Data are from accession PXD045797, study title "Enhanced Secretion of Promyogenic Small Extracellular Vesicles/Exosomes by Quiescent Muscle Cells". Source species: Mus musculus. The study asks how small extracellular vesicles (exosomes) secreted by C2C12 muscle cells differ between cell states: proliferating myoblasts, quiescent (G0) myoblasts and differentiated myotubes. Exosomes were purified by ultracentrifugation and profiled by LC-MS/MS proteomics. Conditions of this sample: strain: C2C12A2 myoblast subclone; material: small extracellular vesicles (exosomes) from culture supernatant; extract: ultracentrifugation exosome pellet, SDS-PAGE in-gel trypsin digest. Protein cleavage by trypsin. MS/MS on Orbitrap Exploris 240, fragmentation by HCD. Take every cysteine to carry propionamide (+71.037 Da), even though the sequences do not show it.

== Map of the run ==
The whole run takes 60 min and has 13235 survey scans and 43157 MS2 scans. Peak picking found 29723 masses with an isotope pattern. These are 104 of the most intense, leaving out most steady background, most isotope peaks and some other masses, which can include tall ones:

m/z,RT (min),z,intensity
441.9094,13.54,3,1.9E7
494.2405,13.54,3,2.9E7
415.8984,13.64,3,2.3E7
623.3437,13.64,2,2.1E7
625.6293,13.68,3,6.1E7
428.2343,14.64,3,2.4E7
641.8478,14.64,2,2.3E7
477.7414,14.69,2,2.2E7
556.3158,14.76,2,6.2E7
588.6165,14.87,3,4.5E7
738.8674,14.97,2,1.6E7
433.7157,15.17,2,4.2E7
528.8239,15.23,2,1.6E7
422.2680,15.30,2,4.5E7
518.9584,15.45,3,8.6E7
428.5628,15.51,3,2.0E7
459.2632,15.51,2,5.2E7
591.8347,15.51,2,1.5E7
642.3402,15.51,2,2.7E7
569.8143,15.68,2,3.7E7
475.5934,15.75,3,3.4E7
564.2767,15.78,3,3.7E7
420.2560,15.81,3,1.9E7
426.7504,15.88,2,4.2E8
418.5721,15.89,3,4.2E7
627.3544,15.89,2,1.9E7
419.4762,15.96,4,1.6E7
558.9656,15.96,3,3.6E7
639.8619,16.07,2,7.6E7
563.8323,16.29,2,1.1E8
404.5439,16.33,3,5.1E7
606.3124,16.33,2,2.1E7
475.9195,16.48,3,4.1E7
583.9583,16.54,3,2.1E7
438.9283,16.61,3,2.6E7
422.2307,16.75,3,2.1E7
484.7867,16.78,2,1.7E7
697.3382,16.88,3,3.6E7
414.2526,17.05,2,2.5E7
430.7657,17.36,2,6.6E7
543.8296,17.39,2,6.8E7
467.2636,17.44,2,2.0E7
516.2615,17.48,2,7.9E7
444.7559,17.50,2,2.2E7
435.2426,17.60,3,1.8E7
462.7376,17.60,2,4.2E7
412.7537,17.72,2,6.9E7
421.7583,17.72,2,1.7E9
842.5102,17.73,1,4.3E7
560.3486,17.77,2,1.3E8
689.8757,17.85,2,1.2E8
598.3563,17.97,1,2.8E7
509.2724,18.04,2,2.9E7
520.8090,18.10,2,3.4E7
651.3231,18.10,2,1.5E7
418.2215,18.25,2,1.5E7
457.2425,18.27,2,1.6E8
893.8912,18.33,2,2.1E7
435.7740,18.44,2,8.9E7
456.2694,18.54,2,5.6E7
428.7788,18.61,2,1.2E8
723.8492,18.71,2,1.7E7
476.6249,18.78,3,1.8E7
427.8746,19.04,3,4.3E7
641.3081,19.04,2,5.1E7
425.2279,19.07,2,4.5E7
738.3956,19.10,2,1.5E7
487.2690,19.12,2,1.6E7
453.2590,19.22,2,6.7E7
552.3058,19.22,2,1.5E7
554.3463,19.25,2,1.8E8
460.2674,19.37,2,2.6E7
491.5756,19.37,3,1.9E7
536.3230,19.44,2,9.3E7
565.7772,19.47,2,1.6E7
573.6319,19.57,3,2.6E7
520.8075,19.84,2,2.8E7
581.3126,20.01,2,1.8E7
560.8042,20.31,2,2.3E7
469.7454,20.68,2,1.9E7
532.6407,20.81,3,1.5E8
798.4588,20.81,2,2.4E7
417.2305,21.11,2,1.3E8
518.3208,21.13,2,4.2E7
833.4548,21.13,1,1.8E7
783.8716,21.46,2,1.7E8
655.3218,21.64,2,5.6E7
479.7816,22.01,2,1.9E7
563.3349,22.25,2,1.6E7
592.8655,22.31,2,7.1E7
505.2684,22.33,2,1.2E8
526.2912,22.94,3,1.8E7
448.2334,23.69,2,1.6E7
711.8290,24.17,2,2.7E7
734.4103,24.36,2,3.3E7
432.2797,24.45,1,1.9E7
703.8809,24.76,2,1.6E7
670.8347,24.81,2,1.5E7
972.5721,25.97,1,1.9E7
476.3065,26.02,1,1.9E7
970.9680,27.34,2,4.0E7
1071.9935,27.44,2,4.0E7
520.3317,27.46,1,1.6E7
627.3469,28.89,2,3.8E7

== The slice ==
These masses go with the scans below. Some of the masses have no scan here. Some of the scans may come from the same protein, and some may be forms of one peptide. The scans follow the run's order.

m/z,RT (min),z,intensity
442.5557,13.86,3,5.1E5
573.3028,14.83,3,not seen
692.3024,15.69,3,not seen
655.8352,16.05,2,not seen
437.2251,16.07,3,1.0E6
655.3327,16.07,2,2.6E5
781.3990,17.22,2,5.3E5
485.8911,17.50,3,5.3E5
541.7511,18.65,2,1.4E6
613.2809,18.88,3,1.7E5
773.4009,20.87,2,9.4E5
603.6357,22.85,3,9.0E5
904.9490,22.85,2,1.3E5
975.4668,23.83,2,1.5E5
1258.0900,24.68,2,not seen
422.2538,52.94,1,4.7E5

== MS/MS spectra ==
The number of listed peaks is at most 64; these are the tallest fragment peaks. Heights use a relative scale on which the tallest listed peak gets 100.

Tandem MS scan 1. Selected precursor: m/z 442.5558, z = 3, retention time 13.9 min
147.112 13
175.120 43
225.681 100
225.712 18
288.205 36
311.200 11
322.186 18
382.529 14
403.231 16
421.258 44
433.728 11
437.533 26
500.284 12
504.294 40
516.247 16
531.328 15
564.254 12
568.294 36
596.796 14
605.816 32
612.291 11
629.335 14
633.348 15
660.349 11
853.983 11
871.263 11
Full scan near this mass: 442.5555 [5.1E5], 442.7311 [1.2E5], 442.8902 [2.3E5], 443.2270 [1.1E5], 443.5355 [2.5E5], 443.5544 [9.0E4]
Ranked matches:
1. VKGTNEEM(ox)VFR (0.99)
From: EGF-like repeat and discoidin I-like domain-containing protein 3 (Edil3, O35474)
Peaks accounted for: y1+ (175.120) | y2+ (322.186) | y3+ (421.258) | b5+ (500.284) | y4-CH4SO+ (504.294) | y4+ (568.294) | b6-NH3+ (612.291) | b6+ (629.335)

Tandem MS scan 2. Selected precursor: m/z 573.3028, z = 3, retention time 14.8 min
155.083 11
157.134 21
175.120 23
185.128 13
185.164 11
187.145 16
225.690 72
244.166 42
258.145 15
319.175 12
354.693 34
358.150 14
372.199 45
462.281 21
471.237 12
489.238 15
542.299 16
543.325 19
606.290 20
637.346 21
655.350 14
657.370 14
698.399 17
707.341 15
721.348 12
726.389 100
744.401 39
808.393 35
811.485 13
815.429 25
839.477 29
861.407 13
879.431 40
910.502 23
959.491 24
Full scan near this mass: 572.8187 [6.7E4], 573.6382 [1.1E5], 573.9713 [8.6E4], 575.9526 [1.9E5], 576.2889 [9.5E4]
Ranked matches:
1. RSQPVSAIATTAM(ox)GSPK (0.99)
From: Tenascin (Tnc, Q80YX1)
Peaks accounted for: AI-CO internal (157.134) | AI internal (185.128) | y2+ (244.166) | VSA internal (258.145) | b6-H2O++ (319.175) | b7-H2O++ (354.693) | b3+ (372.199) | y6+ (606.290) | b6-H2O+ (637.346) | b6+ (655.350) | a7+ (698.399) | y7+ (707.341) | b7+ (726.389) | y8+ (808.393) | y9-CH4SO+ (815.429) | b8+ (839.477) | y9-H2O+ (861.407) | y9+ (879.431) | b9+ (910.502)

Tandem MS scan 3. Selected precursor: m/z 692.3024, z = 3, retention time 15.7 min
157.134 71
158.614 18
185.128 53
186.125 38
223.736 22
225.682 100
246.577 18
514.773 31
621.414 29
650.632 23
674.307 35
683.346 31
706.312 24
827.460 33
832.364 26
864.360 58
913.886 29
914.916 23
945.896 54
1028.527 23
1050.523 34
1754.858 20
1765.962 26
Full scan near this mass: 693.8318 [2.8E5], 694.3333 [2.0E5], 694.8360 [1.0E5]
Ranked matches:
1. LAYSNDGEHWM(ox)VHQDEK (0.60)
From: EGF-like repeat and discoidin I-like domain-containing protein 3 (Edil3, O35474), if the peptide is right
Peaks accounted for: a2+ (157.134) | b2+ (185.128) | y11-CH4SO++ (674.307) | y11++ (706.312) | y14-CH4SO++ (832.364) | y14++ (864.360) | y15-CH4SO++ (913.886) | y15++ (945.896)

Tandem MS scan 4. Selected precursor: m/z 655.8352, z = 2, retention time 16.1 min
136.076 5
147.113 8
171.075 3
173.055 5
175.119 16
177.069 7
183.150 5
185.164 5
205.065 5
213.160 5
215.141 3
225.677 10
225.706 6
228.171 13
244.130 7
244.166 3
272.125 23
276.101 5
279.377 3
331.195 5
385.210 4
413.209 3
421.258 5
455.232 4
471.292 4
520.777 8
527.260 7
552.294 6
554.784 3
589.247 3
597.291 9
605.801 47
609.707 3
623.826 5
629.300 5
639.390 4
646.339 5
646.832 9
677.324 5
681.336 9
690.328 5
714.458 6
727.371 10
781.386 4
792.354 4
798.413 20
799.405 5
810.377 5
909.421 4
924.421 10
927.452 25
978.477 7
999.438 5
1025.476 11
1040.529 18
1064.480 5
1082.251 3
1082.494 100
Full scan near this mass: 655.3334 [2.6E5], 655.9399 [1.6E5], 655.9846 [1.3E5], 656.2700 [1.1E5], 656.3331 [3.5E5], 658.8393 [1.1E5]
Ranked matches:
1. VKGTNEEMVFR with an M+1 precursor (0.99)
From: EGF-like repeat and discoidin I-like domain-containing protein 3 (Edil3, O35474)
Peaks accounted for: y1+ (175.119) | b2+ (228.171) | y3+ (421.258) | y4+ (552.294) | y10-NH3++ (597.291) | y10++ (605.801) | parent-H2O++ (646.339) | parent-NH3++ (646.832) | y5+ (681.336) | y6+ (810.377) | y7+ (924.421) | y8+ (1025.476) | y9-H2O+ (1064.480) | y9+ (1082.494)

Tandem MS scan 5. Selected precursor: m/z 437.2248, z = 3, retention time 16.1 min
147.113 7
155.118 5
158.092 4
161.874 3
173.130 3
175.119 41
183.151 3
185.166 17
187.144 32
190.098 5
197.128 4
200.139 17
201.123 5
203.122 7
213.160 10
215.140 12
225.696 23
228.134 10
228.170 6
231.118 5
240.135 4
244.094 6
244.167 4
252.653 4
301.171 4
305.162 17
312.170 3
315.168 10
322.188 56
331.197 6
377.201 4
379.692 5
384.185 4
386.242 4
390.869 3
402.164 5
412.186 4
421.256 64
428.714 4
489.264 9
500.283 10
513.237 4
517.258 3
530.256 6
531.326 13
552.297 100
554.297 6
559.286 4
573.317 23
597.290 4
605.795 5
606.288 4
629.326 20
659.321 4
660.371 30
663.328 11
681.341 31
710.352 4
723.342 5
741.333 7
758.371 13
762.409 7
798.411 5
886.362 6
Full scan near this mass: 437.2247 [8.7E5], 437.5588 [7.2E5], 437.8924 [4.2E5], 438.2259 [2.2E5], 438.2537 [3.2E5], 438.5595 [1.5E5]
Relative to scan 1, the neutral mass is about 15.99 Da lighter. The peaks in common include scan 1's b5+, b6+, y1+, y2+ and y3+. Moved by the same mass: scan 1's y4+ to 552.297.
Ranked matches:
1. VKGTNEEMVFR (0.99)
From: EGF-like repeat and discoidin I-like domain-containing protein 3 (Edil3, O35474)
Peaks accounted for: y1-NH3+ (158.092) | y1+ (175.119) | MV-CO internal (203.122) | b2+ (228.170) | MV internal (231.118) | NE internal (244.094) | y2-NH3+ (305.162) | b6++ (315.168) | y2+ (322.188) | b7++ (379.692) | b4+ (386.242) | GTNE internal (402.164) | y3+ (421.256) | b5+ (500.283) | y8++ (513.237) | y4+ (552.297) | y10-NH3++ (597.290) | y10++ (605.795) | b6+ (629.326) | y5-H2O+ (663.328) | y5+ (681.341) | b7-NH3+ (741.333) | b7+ (758.371)

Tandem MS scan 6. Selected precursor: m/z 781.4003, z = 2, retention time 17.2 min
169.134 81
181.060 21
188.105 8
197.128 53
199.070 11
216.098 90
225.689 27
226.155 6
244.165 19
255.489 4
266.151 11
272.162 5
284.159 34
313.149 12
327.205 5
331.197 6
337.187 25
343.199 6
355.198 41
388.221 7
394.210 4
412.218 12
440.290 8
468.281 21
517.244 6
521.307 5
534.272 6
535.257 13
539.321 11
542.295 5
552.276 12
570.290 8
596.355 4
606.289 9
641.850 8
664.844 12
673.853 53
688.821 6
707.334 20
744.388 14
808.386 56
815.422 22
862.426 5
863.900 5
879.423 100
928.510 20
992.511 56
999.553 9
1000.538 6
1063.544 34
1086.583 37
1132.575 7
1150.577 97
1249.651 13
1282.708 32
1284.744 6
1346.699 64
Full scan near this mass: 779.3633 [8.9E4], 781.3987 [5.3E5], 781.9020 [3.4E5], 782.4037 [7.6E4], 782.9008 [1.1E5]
Compared with scan 2, this peptide measures about 156.10 Da lighter. Shared peaks include that scan's y2+, y6+, y7+, y8+ and y9+. Moved by the same mass: scan 2's b3+ to 216.098 (b2+ here), b7+ to 570.290 (b6+ here).
Ranked matches:
1. SQPVSAIATTAM(ox)GSPK (0.99)
From: Tenascin (Tnc, Q80YX1)
Peaks accounted for: PV-CO internal (169.134) | a2+ (188.105) | PV internal (197.128) | b2-NH3+ (199.070) | b2+ (216.098) | y2-H2O+ (226.155) | y2+ (244.165) | PVS-H2O internal (266.151) | SAI internal (272.162) | PVS internal (284.159) | b3+ (313.149) | y3+ (331.197) | SAIA internal (343.199) | PVSA internal (355.198) | y4+ (388.221) | b4-H2O+ (394.210) | b4+ (412.218) | PVSAI internal (468.281) | y5-H2O+ (517.244) | y5+ (535.257) | PVSAIA internal (539.321) | a6+ (542.295) | b6-H2O+ (552.276) | b6+ (570.290) | y6+ (606.289) | y14-CH4SO++ (641.850) | y14-H2O++ (664.844) | y14++ (673.853) | y7+ (707.334) | y8-CH4SO+ (744.388) | y8+ (808.386) | y9-CH4SO+ (815.422) | y9+ (879.423) | y10-CH4SO+ (928.510) | y10+ (992.511) | y11-CH4SO+ (999.553) | y11+ (1063.544) | y12-CH4SO+ (1086.583) | y12-H2O+ (1132.575) | y12+ (1150.577) | y13+ (1249.651) | y14-CH4SO+ (1282.708) | y14+ (1346.699)

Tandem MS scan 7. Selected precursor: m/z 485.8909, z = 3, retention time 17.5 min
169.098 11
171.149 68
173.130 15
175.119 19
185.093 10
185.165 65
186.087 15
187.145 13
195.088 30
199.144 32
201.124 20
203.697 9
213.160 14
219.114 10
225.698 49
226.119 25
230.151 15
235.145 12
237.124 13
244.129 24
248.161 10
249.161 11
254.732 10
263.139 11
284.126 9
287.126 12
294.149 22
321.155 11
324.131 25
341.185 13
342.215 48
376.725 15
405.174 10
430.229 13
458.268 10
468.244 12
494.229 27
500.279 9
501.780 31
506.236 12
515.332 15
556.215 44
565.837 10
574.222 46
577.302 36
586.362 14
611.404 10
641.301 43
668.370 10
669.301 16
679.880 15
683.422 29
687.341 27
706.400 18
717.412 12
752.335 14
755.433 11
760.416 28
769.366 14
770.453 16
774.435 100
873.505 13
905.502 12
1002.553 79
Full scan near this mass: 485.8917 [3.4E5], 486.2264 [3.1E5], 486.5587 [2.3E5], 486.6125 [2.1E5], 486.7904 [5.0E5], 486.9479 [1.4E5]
Ranked matches:
1. GHEYSIQFAEM(ox)K (0.99)
From: Tenascin (Tnc, Q80YX1)
Peaks accounted for: b2+ (195.088) | y2-CH4SO+ (230.151) | y2+ (294.149) | y5++ (321.155) | b3+ (324.131) | y3-H2O+ (405.174) | y4-CH4SO+ (430.229) | y4+ (494.229) | b5-H2O+ (556.215) | b5+ (574.222) | y5-CH4SO+ (577.302) | y5+ (641.301) | b6-H2O+ (669.301) | y6-NH3+ (752.335) | y6+ (769.366)

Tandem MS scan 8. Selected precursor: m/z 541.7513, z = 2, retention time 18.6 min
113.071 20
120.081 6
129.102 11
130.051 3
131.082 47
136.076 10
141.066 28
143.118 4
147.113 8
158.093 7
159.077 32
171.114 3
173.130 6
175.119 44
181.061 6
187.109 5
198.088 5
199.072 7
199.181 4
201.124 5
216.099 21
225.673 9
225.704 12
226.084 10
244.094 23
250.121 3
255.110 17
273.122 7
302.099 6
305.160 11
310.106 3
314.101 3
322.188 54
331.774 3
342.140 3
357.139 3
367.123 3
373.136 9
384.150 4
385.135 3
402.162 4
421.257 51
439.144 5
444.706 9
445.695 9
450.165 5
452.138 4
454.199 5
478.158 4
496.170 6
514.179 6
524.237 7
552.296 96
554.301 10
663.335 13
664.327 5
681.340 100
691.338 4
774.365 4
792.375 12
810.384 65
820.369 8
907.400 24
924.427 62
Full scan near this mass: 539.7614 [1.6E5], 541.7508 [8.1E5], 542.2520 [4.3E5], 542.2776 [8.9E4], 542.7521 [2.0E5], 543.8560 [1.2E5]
Relative to scan 5, this peptide measures about 227.16 Da lighter. Recurring here: that scan's y1+, y2+, y3+, y4+ and y5+. Shifted by that mass: that scan's b4+ to 159.077 (b2+ here), b5+ to 273.122 (b3+ here), b6+ to 402.162 (b4+ here).
Ranked matches:
1. GTNEEMVFR (0.99)
From: EGF-like repeat and discoidin I-like domain-containing protein 3 (Edil3, O35474)
Peaks accounted for: imm. F (120.081) | a2+ (131.082) | b2-H2O+ (141.066) | y1-NH3+ (158.093) | b2+ (159.077) | y1+ (175.119) | TN-H2O internal (198.088) | TN internal (216.099) | NE-H2O internal (226.084) | NE internal (244.094) | b3-H2O+ (255.110) | b3+ (273.122) | y2-NH3+ (305.160) | y2+ (322.188) | NEE internal (373.136) | b4-H2O+ (384.150) | b4-NH3+ (385.135) | b4+ (402.162) | y3+ (421.257) | y7-NH3++ (454.199) | b5-NH3+ (514.179) | y4+ (552.296) | y5-H2O+ (663.335) | y5+ (681.340) | y6-H2O+ (792.375) | y6+ (810.384) | y7-NH3+ (907.400) | y7+ (924.427)

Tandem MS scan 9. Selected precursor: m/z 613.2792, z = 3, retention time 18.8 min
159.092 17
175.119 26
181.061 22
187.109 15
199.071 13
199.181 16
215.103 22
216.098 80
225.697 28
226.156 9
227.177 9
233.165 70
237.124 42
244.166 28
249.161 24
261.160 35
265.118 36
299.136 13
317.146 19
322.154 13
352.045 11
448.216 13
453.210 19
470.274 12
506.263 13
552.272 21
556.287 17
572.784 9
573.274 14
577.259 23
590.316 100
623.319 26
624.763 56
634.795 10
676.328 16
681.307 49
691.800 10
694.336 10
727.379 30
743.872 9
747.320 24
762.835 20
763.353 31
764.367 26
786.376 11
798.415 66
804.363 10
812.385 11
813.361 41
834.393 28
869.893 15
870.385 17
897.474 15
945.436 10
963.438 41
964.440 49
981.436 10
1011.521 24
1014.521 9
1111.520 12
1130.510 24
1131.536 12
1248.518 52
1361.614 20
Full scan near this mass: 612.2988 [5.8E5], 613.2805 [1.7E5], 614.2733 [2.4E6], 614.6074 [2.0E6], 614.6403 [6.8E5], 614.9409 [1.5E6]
Ranked matches:
1. VDLQDHGESAYAVYDR (0.90)
From: Tenascin (Tnc, Q80YX1)
Peaks accounted for: y1+ (175.119) | a2+ (187.109) | b2+ (215.103) | y3+ (453.210) | y4+ (552.272) | y5+ (623.319) | y12++ (691.800) | y13-NH3++ (747.320) | y6+ (786.376) | y14++ (812.385) | y15++ (869.893) | b9+ (981.436) | y10+ (1130.510)
Probably mixed in: LFEASVETGDR, charge 2, m/z 612.30; its peaks: b2+ (261.160) | y4+ (448.216) | y5+ (577.259) | y6+ (676.328) | y8+ (834.393) | y9+ (963.438)

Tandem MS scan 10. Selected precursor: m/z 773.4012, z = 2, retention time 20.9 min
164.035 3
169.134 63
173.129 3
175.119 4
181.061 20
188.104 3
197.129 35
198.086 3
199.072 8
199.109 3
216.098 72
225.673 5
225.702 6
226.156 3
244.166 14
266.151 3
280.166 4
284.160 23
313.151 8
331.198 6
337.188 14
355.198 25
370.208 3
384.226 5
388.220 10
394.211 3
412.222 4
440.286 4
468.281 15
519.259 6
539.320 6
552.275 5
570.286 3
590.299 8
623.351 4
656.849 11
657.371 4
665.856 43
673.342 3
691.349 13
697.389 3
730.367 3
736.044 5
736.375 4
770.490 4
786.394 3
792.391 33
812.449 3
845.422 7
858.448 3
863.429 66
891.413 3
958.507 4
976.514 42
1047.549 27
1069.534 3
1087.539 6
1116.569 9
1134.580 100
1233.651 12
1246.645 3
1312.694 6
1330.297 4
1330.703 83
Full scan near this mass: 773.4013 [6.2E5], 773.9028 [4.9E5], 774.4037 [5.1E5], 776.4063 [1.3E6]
Compared with scan 6, this peptide measures about 16.00 Da lighter. Recurring here: scan 6's b2+, b3+, b4+, b6+, y2+, y3+ and y4+. Moved by the same mass: scan 6's y5+ to 519.259, y6+ to 590.299, y7+ to 691.349, y8+ to 792.391, y9+ to 863.429.
Ranked matches:
1. SQPVSAIATTAMGSPK (0.99)
From: Tenascin (Tnc, Q80YX1)
Peaks accounted for: PV-CO internal (169.134) | a2+ (188.104) | PV internal (197.129) | b2-H2O+ (198.086) | b2-NH3+ (199.072) | b2+ (216.098) | y2-H2O+ (226.156) | y2+ (244.166) | PVS-H2O internal (266.151) | PVS internal (284.160) | b3+ (313.151) | y3+ (331.198) | PVSA internal (355.198) | y4-H2O+ (370.208) | a4+ (384.226) | y4+ (388.220) | b4-H2O+ (394.211) | b4+ (412.222) | PVSAI internal (468.281) | y5+ (519.259) | PVSAIA internal (539.320) | b6-H2O+ (552.275) | b6+ (570.286) | y6+ (590.299) | y14-H2O++ (656.849) | y14++ (665.856) | y7+ (691.349) | y8+ (792.391) | y9-H2O+ (845.422) | y9+ (863.429) | y10-H2O+ (958.507) | y10+ (976.514) | y11+ (1047.549) | y12-H2O+ (1116.569) | y12+ (1134.580) | y13+ (1233.651) | y14-H2O+ (1312.694) | y14+ (1330.703)

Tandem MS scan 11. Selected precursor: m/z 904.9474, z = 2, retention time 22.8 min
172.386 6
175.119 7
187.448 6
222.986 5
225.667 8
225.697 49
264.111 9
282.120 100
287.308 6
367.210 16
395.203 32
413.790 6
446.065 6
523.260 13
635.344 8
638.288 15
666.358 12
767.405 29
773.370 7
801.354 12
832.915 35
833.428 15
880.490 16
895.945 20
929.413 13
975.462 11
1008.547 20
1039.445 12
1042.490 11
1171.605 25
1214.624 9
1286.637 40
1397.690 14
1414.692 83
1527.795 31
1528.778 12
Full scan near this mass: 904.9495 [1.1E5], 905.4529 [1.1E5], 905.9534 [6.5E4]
Ranked matches:
1. SGHIQDYQITASSVFR (0.99)
From: EGF-like repeat and discoidin I-like domain-containing protein 3 (Edil3, O35474)
Peaks accounted for: y1+ (175.119) | b3-H2O+ (264.111) | b3+ (282.120) | a4+ (367.210) | b4+ (395.203) | b5+ (523.260) | b6+ (638.288) | y6+ (666.358) | y7+ (767.405) | b7+ (801.354) | y14++ (832.915) | y8+ (880.490) | parent-H2O++ (895.945) | b8+ (929.413) | y9+ (1008.547) | b9+ (1042.490) | y10+ (1171.605) | y11+ (1286.637) | y12+ (1414.692) | y13+ (1527.795)

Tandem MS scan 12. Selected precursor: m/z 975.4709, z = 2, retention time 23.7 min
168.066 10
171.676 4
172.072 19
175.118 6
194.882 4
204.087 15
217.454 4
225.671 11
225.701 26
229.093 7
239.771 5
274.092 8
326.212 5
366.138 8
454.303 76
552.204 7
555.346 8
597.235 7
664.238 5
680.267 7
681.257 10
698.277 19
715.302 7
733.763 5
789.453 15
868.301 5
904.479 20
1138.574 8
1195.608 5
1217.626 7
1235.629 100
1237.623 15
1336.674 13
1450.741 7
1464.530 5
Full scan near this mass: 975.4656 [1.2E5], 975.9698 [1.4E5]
Ranked matches:
1. GNVDNNTPYAN(deam)SFTPPIK (0.99)
From: EGF-like repeat and discoidin I-like domain-containing protein 3 (Edil3, O35474)
Peaks accounted for: b2+ (172.072) | NN internal (229.093) | y4+ (454.303) | y5+ (555.346) | b6-NH3+ (597.235) | b7-NH3+ (698.277) | b7+ (715.302) | y7+ (789.453) | y8+ (904.479) | y10+ (1138.574) | y11-H2O+ (1217.626) | y11+ (1235.629) | y12+ (1336.674) | y13+ (1450.741)

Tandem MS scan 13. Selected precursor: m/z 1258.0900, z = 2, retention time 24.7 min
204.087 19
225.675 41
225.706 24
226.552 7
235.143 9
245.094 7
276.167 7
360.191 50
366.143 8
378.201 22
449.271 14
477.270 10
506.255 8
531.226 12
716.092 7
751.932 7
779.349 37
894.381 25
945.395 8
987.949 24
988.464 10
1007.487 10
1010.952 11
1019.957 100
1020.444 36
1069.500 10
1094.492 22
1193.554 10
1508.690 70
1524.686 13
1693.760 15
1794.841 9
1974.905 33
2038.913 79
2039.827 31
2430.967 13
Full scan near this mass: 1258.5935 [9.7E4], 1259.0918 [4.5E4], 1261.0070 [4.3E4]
Ranked matches:
1. ITYVPM(ox)TGGAPSMVTVDGTDTETR (0.90)
From: Tenascin (Tnc, Q80YX1)
Peaks accounted for: PM(ox) internal (245.094) | y2+ (276.167) | b3-H2O+ (360.191) | b3+ (378.201) | b4+ (477.270) | y4+ (506.255) | PM(ox)TGGA internal (531.226) | y7+ (779.349) | y8+ (894.381) | b10+ (1007.487) | y20-H2O++ (1010.952) | y20++ (1019.957) | y21++ (1069.500) | y10+ (1094.492) | y11+ (1193.554) | y14+ (1508.690) | y17+ (1693.760) | y18+ (1794.841) | y20-CH4SO+ (1974.905) | y20+ (2038.913)

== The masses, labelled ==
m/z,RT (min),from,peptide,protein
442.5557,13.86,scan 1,VKGTNEEM(ox)VFR,Edil3
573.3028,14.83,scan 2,RSQPVSAIATTAM(ox)GSPK,Tnc
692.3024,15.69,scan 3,LAYSNDGEHWM(ox)VHQDEK (uncertain),"Edil3, if the peptide is right"
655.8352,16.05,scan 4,VKGTNEEMVFR with an M+1 precursor,Edil3
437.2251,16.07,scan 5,VKGTNEEMVFR,Edil3
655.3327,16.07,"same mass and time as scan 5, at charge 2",VKGTNEEMVFR,Edil3
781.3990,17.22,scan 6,SQPVSAIATTAM(ox)GSPK,Tnc
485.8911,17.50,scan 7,GHEYSIQFAEM(ox)K,Tnc
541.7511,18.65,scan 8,GTNEEMVFR,Edil3
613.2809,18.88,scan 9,VDLQDHGESAYAVYDR,Tnc
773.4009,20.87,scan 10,SQPVSAIATTAMGSPK,Tnc
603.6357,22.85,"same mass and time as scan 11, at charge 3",SGHIQDYQITASSVFR,Edil3
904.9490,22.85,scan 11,SGHIQDYQITASSVFR,Edil3
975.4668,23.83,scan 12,GNVDNNTPYAN(deam)SFTPPIK,Edil3
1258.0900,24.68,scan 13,ITYVPM(ox)TGGAPSMVTVDGTDTETR,Tnc
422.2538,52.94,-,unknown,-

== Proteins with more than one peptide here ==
- Scans 1, 4, 5, 8, 11 and 12: 4 peptides of EGF-like repeat and discoidin I-like domain-containing protein 3 (Edil3, O35474). These scans cover residues 262-290 and 327-342 of its 480 residues. Scan 3 may belong here too.
- Scans 2, 6, 7, 9, 10 and 13: 5 peptides of Tenascin (Tnc, Q80YX1). These scans cover residues 1607-1623, 1651-1674, 1983-1998 and 2083-2094 of its 2110 residues.